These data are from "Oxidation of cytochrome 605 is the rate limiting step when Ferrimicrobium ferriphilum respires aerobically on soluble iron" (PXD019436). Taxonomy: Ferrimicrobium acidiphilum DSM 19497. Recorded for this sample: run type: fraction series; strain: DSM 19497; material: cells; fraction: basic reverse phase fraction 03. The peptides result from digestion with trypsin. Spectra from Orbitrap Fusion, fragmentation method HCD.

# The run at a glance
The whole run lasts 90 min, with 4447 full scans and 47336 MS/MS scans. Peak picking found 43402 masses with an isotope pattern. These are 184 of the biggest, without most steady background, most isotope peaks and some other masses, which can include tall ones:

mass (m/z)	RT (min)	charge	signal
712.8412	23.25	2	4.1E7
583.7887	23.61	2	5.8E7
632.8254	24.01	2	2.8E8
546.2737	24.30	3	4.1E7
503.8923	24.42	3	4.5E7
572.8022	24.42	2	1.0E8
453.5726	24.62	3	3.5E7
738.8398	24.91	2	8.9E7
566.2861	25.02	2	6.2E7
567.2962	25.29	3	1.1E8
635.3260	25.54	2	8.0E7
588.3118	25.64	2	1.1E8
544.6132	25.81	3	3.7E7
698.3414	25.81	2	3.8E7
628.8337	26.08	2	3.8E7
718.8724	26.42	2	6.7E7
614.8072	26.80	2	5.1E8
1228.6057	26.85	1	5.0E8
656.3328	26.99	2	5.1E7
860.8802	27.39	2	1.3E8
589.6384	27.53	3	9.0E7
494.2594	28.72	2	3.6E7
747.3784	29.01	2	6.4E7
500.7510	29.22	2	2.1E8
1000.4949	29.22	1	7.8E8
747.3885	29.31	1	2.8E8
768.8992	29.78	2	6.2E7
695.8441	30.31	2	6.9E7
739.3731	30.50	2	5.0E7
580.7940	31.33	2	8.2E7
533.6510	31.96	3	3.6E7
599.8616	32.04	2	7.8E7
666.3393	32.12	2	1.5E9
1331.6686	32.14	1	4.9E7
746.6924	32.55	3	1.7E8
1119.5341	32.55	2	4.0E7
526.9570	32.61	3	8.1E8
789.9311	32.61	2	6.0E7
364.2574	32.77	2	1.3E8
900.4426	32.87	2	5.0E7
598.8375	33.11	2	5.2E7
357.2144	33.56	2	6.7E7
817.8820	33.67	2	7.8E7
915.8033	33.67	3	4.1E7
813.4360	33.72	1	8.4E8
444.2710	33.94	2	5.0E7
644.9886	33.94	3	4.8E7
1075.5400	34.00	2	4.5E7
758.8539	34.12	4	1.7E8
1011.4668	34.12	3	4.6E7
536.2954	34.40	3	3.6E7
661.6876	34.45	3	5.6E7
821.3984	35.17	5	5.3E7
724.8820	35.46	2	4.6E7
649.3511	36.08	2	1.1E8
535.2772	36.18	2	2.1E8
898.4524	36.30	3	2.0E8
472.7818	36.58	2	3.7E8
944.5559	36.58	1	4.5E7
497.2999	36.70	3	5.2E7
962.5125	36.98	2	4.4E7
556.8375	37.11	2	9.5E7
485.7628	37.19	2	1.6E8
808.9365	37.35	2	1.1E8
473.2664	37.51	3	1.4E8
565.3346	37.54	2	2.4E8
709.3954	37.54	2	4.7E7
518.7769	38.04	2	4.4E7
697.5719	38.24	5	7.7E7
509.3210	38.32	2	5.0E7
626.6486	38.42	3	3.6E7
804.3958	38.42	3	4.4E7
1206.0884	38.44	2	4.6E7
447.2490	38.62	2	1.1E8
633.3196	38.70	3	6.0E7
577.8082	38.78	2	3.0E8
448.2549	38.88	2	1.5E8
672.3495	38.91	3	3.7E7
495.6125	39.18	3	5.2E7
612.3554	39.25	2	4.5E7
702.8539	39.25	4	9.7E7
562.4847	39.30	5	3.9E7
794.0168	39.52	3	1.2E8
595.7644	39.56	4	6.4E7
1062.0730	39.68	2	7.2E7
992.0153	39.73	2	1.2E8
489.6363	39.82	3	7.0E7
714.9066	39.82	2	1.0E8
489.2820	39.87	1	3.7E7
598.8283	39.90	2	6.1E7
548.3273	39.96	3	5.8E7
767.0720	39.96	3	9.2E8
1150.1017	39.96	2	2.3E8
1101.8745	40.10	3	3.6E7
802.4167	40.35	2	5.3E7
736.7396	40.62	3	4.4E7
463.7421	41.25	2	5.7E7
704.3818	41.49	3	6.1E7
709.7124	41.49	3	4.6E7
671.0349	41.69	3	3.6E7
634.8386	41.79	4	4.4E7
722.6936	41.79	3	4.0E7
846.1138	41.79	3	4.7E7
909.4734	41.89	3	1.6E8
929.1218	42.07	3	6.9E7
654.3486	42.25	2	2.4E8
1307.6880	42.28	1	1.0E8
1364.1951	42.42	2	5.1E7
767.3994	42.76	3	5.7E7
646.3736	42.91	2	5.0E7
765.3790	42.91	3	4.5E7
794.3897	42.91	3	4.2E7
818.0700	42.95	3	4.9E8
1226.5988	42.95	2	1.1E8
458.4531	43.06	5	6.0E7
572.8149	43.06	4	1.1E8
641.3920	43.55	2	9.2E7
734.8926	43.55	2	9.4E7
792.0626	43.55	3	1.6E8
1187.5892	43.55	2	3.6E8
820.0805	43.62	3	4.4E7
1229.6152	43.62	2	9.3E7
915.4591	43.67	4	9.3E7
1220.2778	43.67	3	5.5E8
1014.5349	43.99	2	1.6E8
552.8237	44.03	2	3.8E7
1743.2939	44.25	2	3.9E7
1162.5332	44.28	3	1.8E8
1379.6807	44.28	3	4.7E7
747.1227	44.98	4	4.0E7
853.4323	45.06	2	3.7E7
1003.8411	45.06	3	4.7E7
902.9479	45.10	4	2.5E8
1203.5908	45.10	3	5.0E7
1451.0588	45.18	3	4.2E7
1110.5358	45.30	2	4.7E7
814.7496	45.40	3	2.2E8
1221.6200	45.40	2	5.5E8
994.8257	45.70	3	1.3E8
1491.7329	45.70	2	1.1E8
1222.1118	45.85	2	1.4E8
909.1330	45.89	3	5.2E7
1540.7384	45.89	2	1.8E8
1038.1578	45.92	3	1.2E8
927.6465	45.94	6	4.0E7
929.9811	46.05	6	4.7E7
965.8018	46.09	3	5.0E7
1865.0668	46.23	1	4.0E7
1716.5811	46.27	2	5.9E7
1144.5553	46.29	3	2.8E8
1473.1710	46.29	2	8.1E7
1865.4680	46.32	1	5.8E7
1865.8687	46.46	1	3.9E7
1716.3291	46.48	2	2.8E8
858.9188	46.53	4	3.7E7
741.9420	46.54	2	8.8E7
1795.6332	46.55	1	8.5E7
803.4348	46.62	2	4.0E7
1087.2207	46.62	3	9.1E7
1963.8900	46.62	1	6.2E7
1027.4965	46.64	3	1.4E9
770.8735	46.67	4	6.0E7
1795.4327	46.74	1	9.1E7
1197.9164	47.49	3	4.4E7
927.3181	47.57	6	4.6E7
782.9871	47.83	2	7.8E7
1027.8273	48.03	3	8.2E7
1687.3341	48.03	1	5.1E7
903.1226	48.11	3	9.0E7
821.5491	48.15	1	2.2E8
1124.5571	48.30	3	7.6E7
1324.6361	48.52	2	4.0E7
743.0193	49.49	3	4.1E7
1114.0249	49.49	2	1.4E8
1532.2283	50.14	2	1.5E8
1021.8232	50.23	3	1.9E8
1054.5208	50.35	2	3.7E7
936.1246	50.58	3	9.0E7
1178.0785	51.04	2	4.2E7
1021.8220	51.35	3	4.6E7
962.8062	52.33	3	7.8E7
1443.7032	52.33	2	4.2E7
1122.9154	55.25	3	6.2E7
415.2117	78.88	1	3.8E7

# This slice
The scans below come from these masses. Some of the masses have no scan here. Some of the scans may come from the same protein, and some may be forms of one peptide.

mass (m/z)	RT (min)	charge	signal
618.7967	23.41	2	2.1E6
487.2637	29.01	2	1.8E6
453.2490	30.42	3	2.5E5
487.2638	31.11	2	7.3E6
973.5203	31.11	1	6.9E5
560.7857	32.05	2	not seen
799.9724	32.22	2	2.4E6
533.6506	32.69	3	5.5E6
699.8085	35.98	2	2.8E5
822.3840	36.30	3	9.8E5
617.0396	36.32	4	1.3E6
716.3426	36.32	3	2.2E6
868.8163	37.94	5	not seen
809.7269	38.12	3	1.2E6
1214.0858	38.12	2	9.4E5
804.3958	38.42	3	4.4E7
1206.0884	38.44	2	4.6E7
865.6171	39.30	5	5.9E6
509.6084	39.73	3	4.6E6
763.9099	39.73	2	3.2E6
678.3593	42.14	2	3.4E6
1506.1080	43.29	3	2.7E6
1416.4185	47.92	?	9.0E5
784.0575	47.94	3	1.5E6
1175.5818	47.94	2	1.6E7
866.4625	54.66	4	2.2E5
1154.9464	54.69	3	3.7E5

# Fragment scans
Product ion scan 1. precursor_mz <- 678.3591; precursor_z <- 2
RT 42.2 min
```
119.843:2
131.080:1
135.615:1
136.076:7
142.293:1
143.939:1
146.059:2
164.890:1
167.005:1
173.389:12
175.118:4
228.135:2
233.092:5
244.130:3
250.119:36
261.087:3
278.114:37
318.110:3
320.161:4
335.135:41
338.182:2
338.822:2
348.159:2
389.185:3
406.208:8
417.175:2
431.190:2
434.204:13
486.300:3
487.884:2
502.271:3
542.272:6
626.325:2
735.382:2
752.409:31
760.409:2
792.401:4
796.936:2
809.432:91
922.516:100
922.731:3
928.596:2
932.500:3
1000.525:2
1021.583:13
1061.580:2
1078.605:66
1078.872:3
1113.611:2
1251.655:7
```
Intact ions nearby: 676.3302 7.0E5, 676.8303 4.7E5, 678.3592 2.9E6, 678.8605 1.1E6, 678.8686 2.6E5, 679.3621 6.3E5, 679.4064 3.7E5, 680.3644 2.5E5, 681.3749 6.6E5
Best candidate: NYGVLGPLGFYR
Reliability: 0.99
Annotation: {"immonium Y": 136.076, "y1": 175.118, "a2": 250.119, "b2-NH3": 261.087, "b2": 278.114, "b3-NH3": 318.110, "internal YGV": 320.161, "b3": 335.135, "y2": 338.182, "a4": 406.208, "b4-NH3": 417.175, "b4": 434.204, "y4": 542.272, "y6-NH3": 735.382, "y6": 752.409, "y7-NH3": 792.401, "y7": 809.432, "y8": 922.516, "b10-H2O": 1000.525, "y9": 1021.583, "y10-NH3": 1061.580, "y10": 1078.605}

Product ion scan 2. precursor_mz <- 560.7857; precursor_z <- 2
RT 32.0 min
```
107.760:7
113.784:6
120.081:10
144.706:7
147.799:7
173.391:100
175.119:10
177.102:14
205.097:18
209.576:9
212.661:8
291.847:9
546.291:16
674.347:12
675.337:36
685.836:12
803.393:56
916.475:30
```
Best candidate: GFIQ(+0.98)QEIER
Reliability: 0.65
Could also be: GFIQQ(+0.98)EIER [0.35]
The peaks do not settle the modification site.
Annotation for the leading candidate: {"immonium F": 120.081, "y1": 175.119, "a2": 177.102, "b2": 205.097, "y4": 546.291, "y5": 674.347, "y6": 803.393, "y7": 916.475}

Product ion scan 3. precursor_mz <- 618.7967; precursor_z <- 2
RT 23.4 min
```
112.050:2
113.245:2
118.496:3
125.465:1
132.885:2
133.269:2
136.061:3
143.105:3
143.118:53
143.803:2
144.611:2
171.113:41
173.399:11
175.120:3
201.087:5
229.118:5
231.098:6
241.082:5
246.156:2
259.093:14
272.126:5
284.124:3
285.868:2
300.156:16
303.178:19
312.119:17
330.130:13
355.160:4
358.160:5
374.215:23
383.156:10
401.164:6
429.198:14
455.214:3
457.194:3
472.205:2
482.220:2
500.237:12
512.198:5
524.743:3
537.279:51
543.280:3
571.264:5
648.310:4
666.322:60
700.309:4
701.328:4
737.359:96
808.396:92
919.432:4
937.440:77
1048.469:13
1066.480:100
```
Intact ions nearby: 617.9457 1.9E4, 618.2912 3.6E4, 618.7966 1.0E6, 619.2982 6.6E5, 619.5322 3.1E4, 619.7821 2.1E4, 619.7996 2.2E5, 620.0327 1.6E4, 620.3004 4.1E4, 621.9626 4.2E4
Best candidate: AVQ(+0.98)EAAEYAGAR
Reliability: 0.99
Annotation: {"a2": 143.118, "b2": 171.113, "y1": 175.120, "internal EA": 201.087, "internal VQ(+0.98)": 229.118, "internal Q(+0.98)E-CO": 231.098, "internal Q(+0.98)E-H2O": 241.082, "y2": 246.156, "internal Q(+0.98)E": 259.093, "internal EAA": 272.126, "b3": 300.156, "y3": 303.178, "internal Q(+0.98)EA-H2O": 312.119, "internal Q(+0.98)EA": 330.130, "internal VQ(+0.98)E": 358.160, "y4": 374.215, "b4": 429.198, "b5-H2O": 482.220, "b5": 500.237, "y10-H2O++": 524.743, "y5": 537.279, "y6-H2O": 648.310, "y6": 666.322, "y7": 737.359, "y8": 808.396, "y9-H2O": 919.432, "y9": 937.440, "y10-H2O": 1048.469, "y10": 1066.480}

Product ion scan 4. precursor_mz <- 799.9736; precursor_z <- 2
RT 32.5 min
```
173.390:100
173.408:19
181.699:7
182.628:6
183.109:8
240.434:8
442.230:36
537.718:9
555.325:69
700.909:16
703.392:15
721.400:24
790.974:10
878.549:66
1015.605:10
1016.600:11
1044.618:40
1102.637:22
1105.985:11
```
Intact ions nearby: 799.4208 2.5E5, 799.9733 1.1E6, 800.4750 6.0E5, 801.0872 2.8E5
Best candidate: VVGQLSHPLLPPSVR
Reliability: 0.90
Annotation: {"y5": 555.325, "y13++": 700.909, "b7-H2O": 703.392, "b7": 721.400, "precursor-H2O++": 790.974, "y8": 878.549, "y9": 1015.605, "y9 M+1": 1016.600, "b10": 1044.618, "y10": 1102.637}

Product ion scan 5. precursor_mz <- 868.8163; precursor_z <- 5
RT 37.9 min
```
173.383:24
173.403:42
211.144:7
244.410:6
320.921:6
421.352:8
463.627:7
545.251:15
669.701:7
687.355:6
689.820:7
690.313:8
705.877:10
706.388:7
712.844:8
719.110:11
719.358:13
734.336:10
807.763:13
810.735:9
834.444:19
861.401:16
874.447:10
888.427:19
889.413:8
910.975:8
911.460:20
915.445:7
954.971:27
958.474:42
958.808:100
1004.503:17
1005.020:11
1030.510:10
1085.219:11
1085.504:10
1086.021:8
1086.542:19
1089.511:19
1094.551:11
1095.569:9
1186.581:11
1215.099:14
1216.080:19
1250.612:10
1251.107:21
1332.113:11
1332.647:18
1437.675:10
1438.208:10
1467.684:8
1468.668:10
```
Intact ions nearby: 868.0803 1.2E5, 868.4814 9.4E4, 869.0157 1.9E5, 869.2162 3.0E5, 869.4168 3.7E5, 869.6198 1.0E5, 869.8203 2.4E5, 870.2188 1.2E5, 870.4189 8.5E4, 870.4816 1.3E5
Best candidate: TTLHGFGM(+15.99)LDYGSAPIYAGSNYVSPQLHHDPYPYSVAAAR
Reliability: 0.90
Annotation: {"b10++": 545.251, "b13-H2O++": 689.820, "b14++": 734.336, "y8": 834.444, "b8": 861.401, "y24+++": 888.427, "y16++": 911.460, "y17++": 954.971, "y26+++": 958.474, "y26+++ M+1": 958.808, "y18++": 1004.503, "b21++": 1085.504, "y19++": 1086.021, "b10": 1089.511, "y10": 1094.551, "y21++": 1186.581, "y22++": 1215.099, "y23++": 1250.612, "y23++ M+1": 1251.107, "y24++": 1332.113, "b14": 1467.684}

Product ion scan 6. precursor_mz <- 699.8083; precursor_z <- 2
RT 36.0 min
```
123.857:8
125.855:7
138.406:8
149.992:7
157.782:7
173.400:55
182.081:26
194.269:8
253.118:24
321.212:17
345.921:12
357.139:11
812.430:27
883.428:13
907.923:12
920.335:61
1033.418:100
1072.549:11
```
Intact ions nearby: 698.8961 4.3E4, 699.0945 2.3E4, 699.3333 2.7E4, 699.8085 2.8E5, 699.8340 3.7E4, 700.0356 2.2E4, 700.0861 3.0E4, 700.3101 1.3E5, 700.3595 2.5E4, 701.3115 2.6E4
Best candidate: VGGDEM(+15.99)DEAIIAY
Reliability: 0.90
Annotation: {"y1": 182.081, "y2": 253.118, "b9": 920.335, "b10": 1033.418}

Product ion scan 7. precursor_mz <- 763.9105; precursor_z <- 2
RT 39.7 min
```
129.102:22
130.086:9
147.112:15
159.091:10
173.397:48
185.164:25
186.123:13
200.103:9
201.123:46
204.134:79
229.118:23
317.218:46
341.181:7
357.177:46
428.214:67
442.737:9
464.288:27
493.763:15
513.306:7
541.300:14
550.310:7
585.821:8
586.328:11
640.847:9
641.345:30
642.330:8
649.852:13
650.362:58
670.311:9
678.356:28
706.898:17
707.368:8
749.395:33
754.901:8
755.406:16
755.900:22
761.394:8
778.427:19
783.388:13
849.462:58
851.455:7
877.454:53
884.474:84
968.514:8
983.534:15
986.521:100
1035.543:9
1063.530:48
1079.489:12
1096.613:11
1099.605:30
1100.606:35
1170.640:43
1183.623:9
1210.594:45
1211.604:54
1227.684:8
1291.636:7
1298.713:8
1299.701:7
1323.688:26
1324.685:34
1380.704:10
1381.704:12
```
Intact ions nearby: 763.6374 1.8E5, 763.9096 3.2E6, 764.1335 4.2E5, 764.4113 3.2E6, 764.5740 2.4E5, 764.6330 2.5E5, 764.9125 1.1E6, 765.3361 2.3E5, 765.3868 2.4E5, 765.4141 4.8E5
Best candidate: DLQALHAQWFLGK
Reliability: 0.99
Annotation: {"y1-H2O": 129.102, "y1-NH3": 130.086, "y1": 147.112, "immonium W": 159.091, "y2-H2O": 186.123, "internal QA": 200.103, "a2": 201.123, "y2": 204.134, "b2": 229.118, "y3": 317.218, "b3": 357.177, "b4": 428.214, "y4": 464.288, "y8++": 493.763, "a5": 513.306, "b5": 541.300, "y9++": 550.310, "y10++": 585.821, "y11-NH3++": 641.345, "y11++": 649.852, "y5": 650.362, "b6": 678.356, "b7": 749.395, "precursor-H2O++": 754.901, "precursor-NH3++": 755.406, "y6-NH3": 761.394, "y6": 778.427, "y7": 849.462, "b8": 877.454, "y8": 986.521, "a9": 1035.543, "b9": 1063.530, "y9": 1099.605, "y9 M+1": 1100.606, "y10": 1170.640, "b10": 1210.594, "b10 M+1": 1211.604, "y11": 1298.713, "b11": 1323.688, "b11 M+1": 1324.685, "b12": 1380.704, "b12 M+1": 1381.704}

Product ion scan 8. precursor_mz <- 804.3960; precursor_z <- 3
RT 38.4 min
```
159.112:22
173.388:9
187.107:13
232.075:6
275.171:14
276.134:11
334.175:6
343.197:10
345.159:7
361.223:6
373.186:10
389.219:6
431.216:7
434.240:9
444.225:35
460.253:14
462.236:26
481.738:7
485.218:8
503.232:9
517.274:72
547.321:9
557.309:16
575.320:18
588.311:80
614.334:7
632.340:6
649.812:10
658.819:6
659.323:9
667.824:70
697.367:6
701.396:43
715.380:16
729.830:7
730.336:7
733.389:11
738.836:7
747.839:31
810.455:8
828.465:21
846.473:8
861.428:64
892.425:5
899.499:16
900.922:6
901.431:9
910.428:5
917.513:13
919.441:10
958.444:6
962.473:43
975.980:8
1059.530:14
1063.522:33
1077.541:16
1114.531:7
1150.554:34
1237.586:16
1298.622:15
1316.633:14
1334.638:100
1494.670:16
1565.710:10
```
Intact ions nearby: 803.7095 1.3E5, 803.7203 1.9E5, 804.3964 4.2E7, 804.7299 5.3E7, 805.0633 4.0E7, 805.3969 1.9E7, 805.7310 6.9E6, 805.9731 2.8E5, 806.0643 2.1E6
Best candidate: SVFGAIGTIAC(+57.02)PSSTTC(+57.02)LAGGQGAK
Reliability: 0.99
Annotation: {"a2": 159.112, "b2": 187.107, "internal AC(+57.02)": 232.075, "y3": 275.171, "internal FGA": 276.134, "b3": 334.175, "internal AIGT": 343.197, "internal IAC(+57.02)": 345.159, "b4-H2O": 373.186, "internal FGAI": 389.219, "y9++": 431.216, "a5": 434.240, "b5-H2O": 444.225, "y5": 460.253, "b5": 462.236, "y10++": 481.738, "y6": 517.274, "a6": 547.321, "b6-H2O": 557.309, "b6": 575.320, "y7": 588.311, "b7-H2O": 614.334, "b7": 632.340, "y14-H2O++": 658.819, "y14-H2O++ M+1": 659.323, "y14++": 667.824, "y8": 701.396, "b8-H2O": 715.380, "b8": 733.389, "y15-H2O++": 738.836, "y15++": 747.839, "b9-H2O": 828.465, "b9": 846.473, "y9": 861.428, "b10-H2O": 899.499, "y19-NH3++": 910.428, "b10": 917.513, "y10": 962.473, "b11-H2O": 1059.530, "y11": 1063.522, "b11": 1077.541, "y12": 1150.554, "y13": 1237.586, "y14-H2O": 1316.633, "y14": 1334.638, "y15": 1494.670, "y16": 1565.710}

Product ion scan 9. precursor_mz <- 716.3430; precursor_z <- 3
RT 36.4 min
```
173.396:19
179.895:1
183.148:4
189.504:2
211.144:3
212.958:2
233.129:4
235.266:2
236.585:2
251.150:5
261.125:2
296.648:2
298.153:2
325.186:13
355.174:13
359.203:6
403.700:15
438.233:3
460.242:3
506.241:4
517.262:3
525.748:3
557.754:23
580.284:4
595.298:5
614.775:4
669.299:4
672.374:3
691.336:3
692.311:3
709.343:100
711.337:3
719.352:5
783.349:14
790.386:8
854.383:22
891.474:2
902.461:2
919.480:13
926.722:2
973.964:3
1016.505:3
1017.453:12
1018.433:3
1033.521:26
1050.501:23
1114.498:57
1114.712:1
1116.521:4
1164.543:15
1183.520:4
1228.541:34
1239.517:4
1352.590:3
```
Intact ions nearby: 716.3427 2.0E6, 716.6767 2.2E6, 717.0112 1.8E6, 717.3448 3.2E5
Best candidate: HLTGWNPLNPYANYM(+15.99)PSR
Reliability: 0.99
Annotation: {"internal PL-CO": 183.148, "internal PL": 211.144, "internal PY-CO": 233.129, "b2": 251.150, "internal PY": 261.125, "b5++": 298.153, "internal NPL": 325.186, "b6++": 355.174, "y3": 359.203, "b7++": 403.700, "b8++": 460.242, "y4": 506.241, "b9++": 517.262, "y9++": 557.754, "b5": 595.298, "y10++": 614.775, "y5": 669.299, "b6-H2O": 691.336, "b6-NH3": 692.311, "b6": 709.343, "y6-CH4SO": 719.352, "y6": 783.349, "y7-CH4SO": 790.386, "y7": 854.383, "b8": 919.480, "b9-NH3": 1016.505, "y8": 1017.453, "b9": 1033.521, "y9-CH4SO": 1050.501, "y9": 1114.498, "y10-CH4SO": 1164.543, "y10": 1228.541}

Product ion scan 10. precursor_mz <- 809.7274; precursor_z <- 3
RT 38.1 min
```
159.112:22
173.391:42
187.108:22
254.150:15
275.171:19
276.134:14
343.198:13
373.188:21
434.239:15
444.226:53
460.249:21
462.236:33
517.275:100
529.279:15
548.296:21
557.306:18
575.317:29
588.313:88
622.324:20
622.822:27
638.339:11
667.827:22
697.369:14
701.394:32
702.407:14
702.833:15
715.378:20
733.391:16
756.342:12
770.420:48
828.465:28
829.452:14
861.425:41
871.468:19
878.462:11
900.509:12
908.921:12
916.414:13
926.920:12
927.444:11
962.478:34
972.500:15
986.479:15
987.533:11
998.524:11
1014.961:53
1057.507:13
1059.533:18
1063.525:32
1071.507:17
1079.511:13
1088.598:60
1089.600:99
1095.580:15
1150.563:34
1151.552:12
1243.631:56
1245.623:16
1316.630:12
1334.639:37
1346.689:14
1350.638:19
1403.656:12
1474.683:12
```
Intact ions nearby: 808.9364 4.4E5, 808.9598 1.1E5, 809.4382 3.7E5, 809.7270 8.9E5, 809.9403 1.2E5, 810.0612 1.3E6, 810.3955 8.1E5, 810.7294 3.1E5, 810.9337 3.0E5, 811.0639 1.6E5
Best candidate: unassigned

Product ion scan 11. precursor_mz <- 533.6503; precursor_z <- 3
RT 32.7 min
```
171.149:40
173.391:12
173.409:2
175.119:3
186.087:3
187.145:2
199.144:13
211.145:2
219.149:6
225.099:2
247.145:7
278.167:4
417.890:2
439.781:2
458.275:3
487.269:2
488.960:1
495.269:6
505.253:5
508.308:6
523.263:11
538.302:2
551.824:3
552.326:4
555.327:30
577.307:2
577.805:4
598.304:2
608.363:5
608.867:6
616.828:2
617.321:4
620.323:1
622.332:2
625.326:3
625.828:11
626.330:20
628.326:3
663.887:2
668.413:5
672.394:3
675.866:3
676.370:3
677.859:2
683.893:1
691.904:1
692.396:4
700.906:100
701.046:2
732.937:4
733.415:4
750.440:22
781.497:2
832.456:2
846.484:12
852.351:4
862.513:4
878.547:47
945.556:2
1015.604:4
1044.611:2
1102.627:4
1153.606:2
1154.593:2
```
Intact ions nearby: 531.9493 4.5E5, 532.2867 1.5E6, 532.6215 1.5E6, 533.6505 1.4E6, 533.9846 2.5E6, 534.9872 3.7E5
The same neutral mass as scan 4, at another charge and at about the same time. Recurring here: scan 4's y5, y8, y9 and y13++.
Best candidate: VVGQLSHPLLPPSVR
Reliability: 0.99
Annotation: {"a2": 171.149, "y1": 175.119, "internal GQ": 186.087, "b2": 199.144, "internal PL": 211.145, "internal SH": 225.099, "y5++": 278.167, "y8++": 439.781, "y4": 458.275, "y9++": 508.308, "y5-NH3": 538.302, "y10++": 551.824, "y5": 555.327, "y11++": 608.363, "y11++ M+1": 608.867, "y12-NH3++": 663.887, "y6": 668.413, "y12++": 672.394, "y13-H2O++": 691.904, "y13-NH3++": 692.396, "y13++": 700.906, "y14++": 750.440, "y7": 781.497, "y8": 878.547, "y9": 1015.604}

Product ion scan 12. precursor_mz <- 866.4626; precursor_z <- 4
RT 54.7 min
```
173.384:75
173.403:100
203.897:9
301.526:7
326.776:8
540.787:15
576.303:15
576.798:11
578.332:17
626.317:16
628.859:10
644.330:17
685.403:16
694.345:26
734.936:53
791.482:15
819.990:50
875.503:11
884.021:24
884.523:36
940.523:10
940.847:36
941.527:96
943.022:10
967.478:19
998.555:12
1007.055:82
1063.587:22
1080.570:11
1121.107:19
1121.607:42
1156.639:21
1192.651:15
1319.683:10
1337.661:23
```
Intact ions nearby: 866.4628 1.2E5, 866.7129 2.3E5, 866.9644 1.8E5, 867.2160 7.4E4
Best candidate: VTLDNTPPELAADIMDQGIVLTGGGALLAGLDRR
Reliability: 0.90
Annotation: {"y12++": 578.332, "b6-H2O": 626.317, "y13++": 628.859, "b6": 644.330, "y14++": 685.403, "y15++": 734.936, "y16++": 791.482, "y17++": 819.990, "y18-NH3++": 875.503, "y18++": 884.021, "y18++ M+1": 884.523, "y28+++": 940.523, "y19++": 941.527, "b9": 967.478, "y20-NH3++": 998.555, "y20++": 1007.055, "y21++": 1063.587, "b10": 1080.570, "y22++": 1121.107, "y22++ M+1": 1121.607, "y23++": 1156.639, "b13": 1337.661}

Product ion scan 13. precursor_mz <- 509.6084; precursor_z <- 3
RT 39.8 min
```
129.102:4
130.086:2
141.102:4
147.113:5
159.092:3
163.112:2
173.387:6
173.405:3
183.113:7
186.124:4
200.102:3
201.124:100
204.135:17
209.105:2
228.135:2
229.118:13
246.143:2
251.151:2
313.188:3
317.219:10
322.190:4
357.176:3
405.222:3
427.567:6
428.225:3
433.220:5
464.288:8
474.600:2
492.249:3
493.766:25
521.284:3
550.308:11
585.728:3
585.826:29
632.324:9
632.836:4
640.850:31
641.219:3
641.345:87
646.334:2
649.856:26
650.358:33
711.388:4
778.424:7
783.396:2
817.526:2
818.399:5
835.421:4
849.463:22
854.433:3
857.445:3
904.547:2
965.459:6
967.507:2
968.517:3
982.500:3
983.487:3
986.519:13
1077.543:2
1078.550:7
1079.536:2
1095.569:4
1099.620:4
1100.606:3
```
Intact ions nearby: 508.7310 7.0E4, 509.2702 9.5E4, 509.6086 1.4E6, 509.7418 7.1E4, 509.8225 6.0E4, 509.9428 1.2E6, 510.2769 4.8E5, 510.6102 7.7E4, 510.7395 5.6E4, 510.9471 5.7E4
Same neutral mass as scan 7, at another charge and at about the same time. The peaks in common include that scan's y4, y6, y7, y8, y8++, y9++, y10++ and y11++.
Best candidate: DLQALHAQWFLGK
Reliability: 0.99
Annotation: {"y1-H2O": 129.102, "y1-NH3": 130.086, "y1": 147.113, "immonium W": 159.092, "y2-H2O": 186.124, "internal QA": 200.102, "a2": 201.124, "y2": 204.135, "internal HA": 209.105, "b2": 229.118, "internal LH": 251.151, "internal LQA": 313.188, "y3": 317.219, "internal ALH": 322.190, "b3": 357.176, "y4": 464.288, "y8++": 493.766, "y9++": 550.308, "y10++": 585.826, "y11-NH3++": 641.345, "y11++": 649.856, "y11++ M+1": 650.358, "y6": 778.424, "y7": 849.463, "y8": 986.519}

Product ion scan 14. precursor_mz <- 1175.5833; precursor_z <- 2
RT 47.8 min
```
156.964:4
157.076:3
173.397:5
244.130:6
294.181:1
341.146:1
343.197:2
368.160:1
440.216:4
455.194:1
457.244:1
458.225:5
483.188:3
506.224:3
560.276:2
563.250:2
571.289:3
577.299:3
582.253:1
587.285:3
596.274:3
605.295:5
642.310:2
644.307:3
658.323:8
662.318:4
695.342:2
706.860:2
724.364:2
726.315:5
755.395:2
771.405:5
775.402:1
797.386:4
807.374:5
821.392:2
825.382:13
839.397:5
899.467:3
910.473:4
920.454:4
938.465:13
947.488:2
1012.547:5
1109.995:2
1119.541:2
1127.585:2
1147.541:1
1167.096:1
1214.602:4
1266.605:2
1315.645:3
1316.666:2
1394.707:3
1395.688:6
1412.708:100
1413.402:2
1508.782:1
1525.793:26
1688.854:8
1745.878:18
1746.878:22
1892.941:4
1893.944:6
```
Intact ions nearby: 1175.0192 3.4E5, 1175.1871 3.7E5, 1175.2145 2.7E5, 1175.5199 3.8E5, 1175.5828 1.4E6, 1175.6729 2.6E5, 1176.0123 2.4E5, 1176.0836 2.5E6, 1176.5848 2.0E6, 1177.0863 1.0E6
Best candidate: SGVVDFGYLPTSDLQLSNYFK
Reliability: 0.99
Annotation: {"b3": 244.130, "y2": 294.181, "b4": 343.197, "internal FGY": 368.160, "b5-H2O": 440.216, "y3": 457.244, "b5": 458.225, "internal DFGY": 483.188, "y4": 571.289, "a6": 577.299, "b6-H2O": 587.285, "b6": 605.295, "internal PTSDLQ": 642.310, "b7-H2O": 644.307, "y5": 658.323, "b7": 662.318, "y12++": 706.860, "y6": 771.405, "a8": 797.386, "b8-H2O": 807.374, "b8": 825.382, "y7": 899.467, "a9": 910.473, "b9-H2O": 920.454, "b9": 938.465, "y8": 1012.547, "y9": 1127.585, "y10": 1214.602, "y11": 1315.645, "y12-H2O": 1394.707, "y12-NH3": 1395.688, "y12": 1412.708, "y13-NH3": 1508.782, "y13": 1525.793, "y14": 1688.854, "y15": 1745.878, "y15 M+1": 1746.878, "y16": 1892.941, "b18": 1893.944}

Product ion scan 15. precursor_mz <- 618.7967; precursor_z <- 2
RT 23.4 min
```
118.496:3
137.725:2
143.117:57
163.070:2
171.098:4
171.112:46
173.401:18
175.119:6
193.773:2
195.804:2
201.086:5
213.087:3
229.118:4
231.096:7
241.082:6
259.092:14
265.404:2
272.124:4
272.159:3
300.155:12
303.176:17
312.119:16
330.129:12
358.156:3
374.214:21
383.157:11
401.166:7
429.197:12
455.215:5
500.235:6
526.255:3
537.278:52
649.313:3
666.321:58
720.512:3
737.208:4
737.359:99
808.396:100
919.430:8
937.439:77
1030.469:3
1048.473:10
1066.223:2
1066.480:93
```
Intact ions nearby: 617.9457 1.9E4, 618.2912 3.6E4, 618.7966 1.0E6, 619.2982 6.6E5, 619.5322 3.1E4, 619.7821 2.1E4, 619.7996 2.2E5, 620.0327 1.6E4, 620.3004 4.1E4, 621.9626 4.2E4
Same precursor as scan 3 and at about the same time. The peaks in common include that scan's y3, y4, y5, y6, y7, y8, y9 and y10.
Best candidate: AVQ(+0.98)EAAEYAGAR
Reliability: 0.99
Annotation: {"a2": 143.117, "b2": 171.112, "y1": 175.119, "internal EA": 201.086, "internal VQ(+0.98)": 229.118, "internal Q(+0.98)E-CO": 231.096, "internal Q(+0.98)E-H2O": 241.082, "internal Q(+0.98)E": 259.092, "internal EAA": 272.124, "a3": 272.159, "b3": 300.155, "y3": 303.176, "internal Q(+0.98)EA-H2O": 312.119, "internal Q(+0.98)EA": 330.129, "y4": 374.214, "internal Q(+0.98)EAA": 401.166, "b4": 429.197, "b5": 500.235, "y5": 537.278, "y6": 666.321, "y7": 737.359, "y8": 808.396, "y9-H2O": 919.430, "y9": 937.439, "y10-H2O": 1048.473, "y10": 1066.480}

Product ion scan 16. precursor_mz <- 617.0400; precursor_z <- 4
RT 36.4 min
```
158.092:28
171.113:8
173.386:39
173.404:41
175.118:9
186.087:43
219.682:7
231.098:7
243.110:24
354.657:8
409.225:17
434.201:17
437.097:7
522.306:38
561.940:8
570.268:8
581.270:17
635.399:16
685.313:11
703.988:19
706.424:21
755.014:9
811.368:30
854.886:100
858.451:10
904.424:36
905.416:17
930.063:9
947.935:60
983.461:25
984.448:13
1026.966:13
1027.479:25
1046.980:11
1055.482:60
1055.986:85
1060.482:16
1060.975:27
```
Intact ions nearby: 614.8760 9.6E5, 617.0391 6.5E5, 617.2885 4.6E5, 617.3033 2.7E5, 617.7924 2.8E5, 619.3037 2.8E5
Best candidate: NAGIGSASVSCFSGDRCM(+15.99)AILFSR
Reliability: 0.99
Annotation: {"a2": 158.092, "internal GI": 171.113, "y1": 175.118, "b2": 186.087, "b3": 243.110, "y3": 409.225, "y4": 522.306, "y15+++": 570.268, "y5": 635.399, "y20+++": 703.988, "y6": 706.424, "y14++": 811.368, "y15++": 854.886, "y16++": 904.424, "y17++": 947.935, "y18++": 983.461, "y19++": 1026.966, "y20-NH3++": 1046.980, "y20++": 1055.482, "y20++ M+1": 1055.986}

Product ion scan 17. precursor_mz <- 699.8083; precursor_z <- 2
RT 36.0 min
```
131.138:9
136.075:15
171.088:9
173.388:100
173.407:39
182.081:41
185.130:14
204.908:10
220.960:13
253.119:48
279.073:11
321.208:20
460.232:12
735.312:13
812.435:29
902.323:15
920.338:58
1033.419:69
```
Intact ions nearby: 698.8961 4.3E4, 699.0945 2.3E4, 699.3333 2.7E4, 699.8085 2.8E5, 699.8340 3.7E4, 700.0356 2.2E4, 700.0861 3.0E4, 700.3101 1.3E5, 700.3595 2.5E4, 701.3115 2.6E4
Same precursor as scan 6 and at about the same time. Recurring here: scan 6's b9, b10, y1 and y2.
Best candidate: VGGDEM(+15.99)DEAIIAY
Reliability: 0.90
Annotation: {"immonium Y": 136.075, "y1": 182.081, "internal AI": 185.130, "y2": 253.119, "b9-H2O": 902.323, "b9": 920.338, "b10": 1033.419}

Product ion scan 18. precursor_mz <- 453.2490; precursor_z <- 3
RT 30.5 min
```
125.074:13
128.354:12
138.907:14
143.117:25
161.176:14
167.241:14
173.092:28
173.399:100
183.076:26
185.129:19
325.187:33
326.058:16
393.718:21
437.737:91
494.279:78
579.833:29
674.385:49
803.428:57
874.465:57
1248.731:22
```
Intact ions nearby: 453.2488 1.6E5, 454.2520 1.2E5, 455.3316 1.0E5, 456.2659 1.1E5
Best candidate: EAGLIAEEIEKR
Reliability: 0.90
Annotation: {"a2": 173.092, "b2-H2O": 183.076, "internal IA": 185.129, "y7++": 437.737, "y8++": 494.279, "y5": 674.385, "y6": 803.428, "y7": 874.465}

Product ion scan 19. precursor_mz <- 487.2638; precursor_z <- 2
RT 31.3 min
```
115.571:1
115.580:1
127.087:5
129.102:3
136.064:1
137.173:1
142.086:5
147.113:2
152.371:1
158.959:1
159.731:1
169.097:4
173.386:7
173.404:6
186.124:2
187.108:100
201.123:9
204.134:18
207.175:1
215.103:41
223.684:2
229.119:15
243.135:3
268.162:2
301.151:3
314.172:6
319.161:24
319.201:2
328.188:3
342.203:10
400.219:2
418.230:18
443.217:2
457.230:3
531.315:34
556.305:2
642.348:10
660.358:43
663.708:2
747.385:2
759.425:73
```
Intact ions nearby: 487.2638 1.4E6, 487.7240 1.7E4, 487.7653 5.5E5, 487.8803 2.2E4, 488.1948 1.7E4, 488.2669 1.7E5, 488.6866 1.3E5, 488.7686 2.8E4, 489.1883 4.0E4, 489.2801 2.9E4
Best candidate: DVVELVN(+0.98)GK
Reliability: 0.99
Annotation: {"y1-H2O": 129.102, "y1": 147.113, "y2-H2O": 186.124, "a2": 187.108, "internal VE-CO": 201.123, "y2": 204.134, "b2": 215.103, "internal VE": 229.119, "internal EL": 243.135, "y3-H2O": 301.151, "b3": 314.172, "y3": 319.161, "internal VVE": 328.188, "internal VEL": 342.203, "y4-H2O": 400.219, "y4": 418.230, "b4": 443.217, "internal ELVN(+0.98)": 457.230, "y5": 531.315, "y6-H2O": 642.348, "y6": 660.358, "y7": 759.425}

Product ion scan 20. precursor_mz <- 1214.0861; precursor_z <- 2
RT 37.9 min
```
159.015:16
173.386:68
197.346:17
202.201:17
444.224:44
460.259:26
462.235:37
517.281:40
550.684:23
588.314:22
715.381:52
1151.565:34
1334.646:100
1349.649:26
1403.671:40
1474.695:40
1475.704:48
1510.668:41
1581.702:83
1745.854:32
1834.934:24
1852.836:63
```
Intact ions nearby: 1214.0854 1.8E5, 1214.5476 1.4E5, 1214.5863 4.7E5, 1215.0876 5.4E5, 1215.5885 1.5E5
Best candidate: SVFGAIGTIAC(+57.02)P(+15.99)SSTTC(+57.02)LAGGQGAK
Reliability: 0.35
Could also be: other [0.65]
Annotation: {"b5-H2O": 444.224, "y5": 460.259, "b5": 462.235, "y6": 517.281, "y7": 588.314, "b8-H2O": 715.381, "y15": 1510.668, "y16": 1581.702, "y19": 1852.836}

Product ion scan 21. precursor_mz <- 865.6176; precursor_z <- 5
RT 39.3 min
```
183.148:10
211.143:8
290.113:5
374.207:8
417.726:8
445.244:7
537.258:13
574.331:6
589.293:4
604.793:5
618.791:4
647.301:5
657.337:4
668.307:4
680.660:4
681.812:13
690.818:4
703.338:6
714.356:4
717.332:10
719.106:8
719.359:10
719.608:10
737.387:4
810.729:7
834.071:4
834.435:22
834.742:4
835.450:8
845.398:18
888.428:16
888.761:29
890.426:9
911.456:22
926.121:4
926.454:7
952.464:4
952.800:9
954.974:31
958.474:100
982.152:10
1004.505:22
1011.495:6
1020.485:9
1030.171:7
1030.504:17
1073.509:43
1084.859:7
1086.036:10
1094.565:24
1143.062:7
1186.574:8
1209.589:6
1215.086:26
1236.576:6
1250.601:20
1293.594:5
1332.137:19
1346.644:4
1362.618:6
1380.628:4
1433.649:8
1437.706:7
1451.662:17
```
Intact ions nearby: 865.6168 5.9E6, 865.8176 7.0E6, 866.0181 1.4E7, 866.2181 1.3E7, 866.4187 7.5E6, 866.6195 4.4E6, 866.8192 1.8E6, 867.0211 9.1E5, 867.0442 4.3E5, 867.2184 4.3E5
Against scan 5, this peptide measures about 15.99 Da lighter. Recurring here: that scan's y17++, y18++, y19++, y21++, y22++, y23++, y24++ and y24+++. Moved by the same mass, divided by the ion's charge: scan 5's b8 to 845.398, b10 to 1073.509, b10++ to 537.258, b14 to 1451.662.
Best candidate: TTLHGFGMLDYGSAPIYAGSNYVSPQLHHDPYPYSVAAAR
Reliability: 0.99
Annotation: {"internal PI-CO": 183.148, "internal PI": 211.143, "internal PIY": 374.207, "y8++": 417.726, "internal APIY": 445.244, "b10++": 537.258, "y6": 574.331, "b11++": 618.791, "b12++": 647.301, "b6": 657.337, "b13-H2O++": 681.812, "b13++": 690.818, "b7": 714.356, "b14-H2O++": 717.332, "y23+++": 834.071, "b8": 845.398, "y24+++": 888.428, "y24+++ M+1": 888.761, "y16++": 911.456, "y25+++": 926.121, "y25+++ M+1": 926.454, "y17++": 954.974, "b9": 958.474, "y27+++": 982.152, "y18++": 1004.505, "b20++": 1020.485, "y29+++": 1030.171, "y29+++ M+1": 1030.504, "b10": 1073.509, "y19++": 1086.036, "y10": 1094.565, "y20++": 1143.062, "y21++": 1186.574, "y11": 1209.589, "y22++": 1215.086, "b11": 1236.576, "y23++": 1250.601, "b12": 1293.594, "y24++": 1332.137, "y12": 1346.644, "b13-H2O": 1362.618, "b13": 1380.628, "b14-H2O": 1433.649, "b14": 1451.662}

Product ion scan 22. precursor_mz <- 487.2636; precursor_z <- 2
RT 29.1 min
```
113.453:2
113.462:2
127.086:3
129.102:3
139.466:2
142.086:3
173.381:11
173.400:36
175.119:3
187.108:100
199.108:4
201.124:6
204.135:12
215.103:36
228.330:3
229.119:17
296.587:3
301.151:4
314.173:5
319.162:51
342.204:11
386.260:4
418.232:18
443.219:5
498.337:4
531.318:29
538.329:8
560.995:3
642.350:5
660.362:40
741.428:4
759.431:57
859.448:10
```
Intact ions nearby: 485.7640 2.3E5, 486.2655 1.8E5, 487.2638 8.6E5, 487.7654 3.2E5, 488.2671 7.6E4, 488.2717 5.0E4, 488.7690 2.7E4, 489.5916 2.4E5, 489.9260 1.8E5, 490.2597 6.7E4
Same precursor as scan 19, but 2 min earlier. Recurring here: scan 19's b3, b4, y2, y3, y4, y5, y6 and y7.
Best candidate: DVVELVN(+0.98)GK
Reliability: 0.99
Annotation: {"y1-H2O": 129.102, "a2": 187.108, "internal VE-CO": 201.124, "y2": 204.135, "b2": 215.103, "internal VE": 229.119, "y3-H2O": 301.151, "b3": 314.173, "y3": 319.162, "internal VEL": 342.204, "y4": 418.232, "b4": 443.219, "y5": 531.318, "y6-H2O": 642.350, "y6": 660.362, "y7-H2O": 741.428, "y7": 759.431}

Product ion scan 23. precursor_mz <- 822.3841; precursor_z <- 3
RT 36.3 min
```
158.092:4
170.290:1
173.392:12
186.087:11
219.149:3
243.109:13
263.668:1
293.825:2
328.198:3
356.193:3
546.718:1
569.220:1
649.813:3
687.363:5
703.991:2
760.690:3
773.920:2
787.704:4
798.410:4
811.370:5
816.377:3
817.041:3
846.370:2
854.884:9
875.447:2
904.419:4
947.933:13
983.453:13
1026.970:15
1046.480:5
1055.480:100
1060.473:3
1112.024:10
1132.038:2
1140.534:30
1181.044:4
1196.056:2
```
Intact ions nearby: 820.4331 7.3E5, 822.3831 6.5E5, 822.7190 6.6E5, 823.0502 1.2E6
Same neutral mass as scan 16, in a different charge state and at about the same time. The peaks in common include that scan's b3, y14++, y15++, y16++, y17++, y18++, y19++ and y20++.
Best candidate: NAGIGSASVSCFSGDRCM(+15.99)AILFSR
Reliability: 0.90
Annotation: {"a2": 158.092, "b2": 186.087, "b3": 243.109, "a4": 328.198, "b4": 356.193, "y22+++": 760.690, "y14++": 811.370, "precursor-H2O+++": 816.377, "y15-NH3++": 846.370, "y15++": 854.884, "y16++": 904.419, "y17++": 947.933, "y18++": 983.453, "y19++": 1026.970, "y20-H2O++": 1046.480, "y20++": 1055.480, "y21++": 1112.024, "y22++": 1140.534}

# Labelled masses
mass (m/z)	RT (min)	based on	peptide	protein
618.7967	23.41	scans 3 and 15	AVQ(+0.98)EAAEYAGAR	mreB1
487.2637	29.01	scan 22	DVVELVN(+0.98)GK	Outer membrane protein assembly factor BamB (A0A0D8FPZ5)
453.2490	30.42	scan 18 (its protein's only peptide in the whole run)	EAGLIAEEIEKR	Helix-turn-helix domain protein (A0A0D8FWI5) (rests on one peptide)
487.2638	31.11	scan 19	DVVELVN(+0.98)GK	Outer membrane protein assembly factor BamB (A0A0D8FPZ5)
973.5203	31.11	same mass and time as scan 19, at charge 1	DVVELVN(+0.98)GK	Outer membrane protein assembly factor BamB (A0A0D8FPZ5)
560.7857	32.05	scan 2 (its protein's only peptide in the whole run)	GFIQ(+0.98)QEIER (site uncertain)	scpA1 (rests on one peptide)
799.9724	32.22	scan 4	VVGQLSHPLLPPSVR	Outer membrane protein assembly factor BamB (A0A0D8FPZ5)
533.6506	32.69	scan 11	VVGQLSHPLLPPSVR	Outer membrane protein assembly factor BamB (A0A0D8FPZ5)
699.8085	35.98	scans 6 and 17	VGGDEM(+15.99)DEAIIAY	mreB1
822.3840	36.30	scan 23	NAGIGSASVSCFSGDRCM(+15.99)AILFSR	Outer membrane protein assembly factor BamB (A0A0D8FPZ5)
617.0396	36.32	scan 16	NAGIGSASVSCFSGDRCM(+15.99)AILFSR	Outer membrane protein assembly factor BamB (A0A0D8FPZ5)
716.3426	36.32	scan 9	HLTGWNPLNPYANYM(+15.99)PSR	Bacterial extracellular solute-binding protein (A0A0D8FTR0)
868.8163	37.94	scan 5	TTLHGFGM(+15.99)LDYGSAPIYAGSNYVSPQLHHDPYPYSVAAAR	Bacterial extracellular solute-binding protein (A0A0D8FTR0)
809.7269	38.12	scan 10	unassigned	-
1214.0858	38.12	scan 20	SVFGAIGTIAC(+57.02)P(+15.99)SSTTC(+57.02)LAGGQGAK (only a guess)	Ycf48-like protein (A0A0D8FWB3), if the peptide is right
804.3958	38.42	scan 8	SVFGAIGTIAC(+57.02)PSSTTC(+57.02)LAGGQGAK	Ycf48-like protein (A0A0D8FWB3)
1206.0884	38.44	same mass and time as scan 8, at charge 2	SVFGAIGTIAC(+57.02)PSSTTC(+57.02)LAGGQGAK	Ycf48-like protein (A0A0D8FWB3)
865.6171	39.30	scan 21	TTLHGFGMLDYGSAPIYAGSNYVSPQLHHDPYPYSVAAAR	Bacterial extracellular solute-binding protein (A0A0D8FTR0)
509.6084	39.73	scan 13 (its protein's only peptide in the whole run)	DLQALHAQWFLGK	Ureidoglycolate lyase (A0A0D8FT94) (rests on one peptide)
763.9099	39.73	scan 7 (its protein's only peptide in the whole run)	DLQALHAQWFLGK	Ureidoglycolate lyase (A0A0D8FT94) (rests on one peptide)
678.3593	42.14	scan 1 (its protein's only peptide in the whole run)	NYGVLGPLGFYR	bcp1 (rests on one peptide)
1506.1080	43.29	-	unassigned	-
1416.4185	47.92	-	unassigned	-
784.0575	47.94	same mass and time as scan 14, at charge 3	SGVVDFGYLPTSDLQLSNYFK	Bacterial extracellular solute-binding protein (A0A0D8FTR0)
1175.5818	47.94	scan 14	SGVVDFGYLPTSDLQLSNYFK	Bacterial extracellular solute-binding protein (A0A0D8FTR0)
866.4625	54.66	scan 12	VTLDNTPPELAADIMDQGIVLTGGGALLAGLDRR	mreB1
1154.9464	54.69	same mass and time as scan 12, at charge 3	VTLDNTPPELAADIMDQGIVLTGGGALLAGLDRR	mreB1

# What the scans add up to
- Scans 3, 6, 12, 15 and 17: 3 peptides of Cell shape-determining protein MreB (mreB1, A0A0D8FY42). These scans cover residues 119-130, 184-196 and 268-301 of its 343 residues.
- Scans 4, 11, 16, 19, 22 and 23: 3 peptides of Outer membrane protein assembly factor BamB (FEAC_29150, A0A0D8FPZ5). These scans cover residues 42-56 and 106-138 of its 343 residues.
- Scans 5, 9, 14 and 21: 3 peptides of Bacterial extracellular solute-binding protein (FEAC_15970, A0A0D8FTR0). These scans cover residues 329-349, 399-438 and 615-632 of its 637 residues.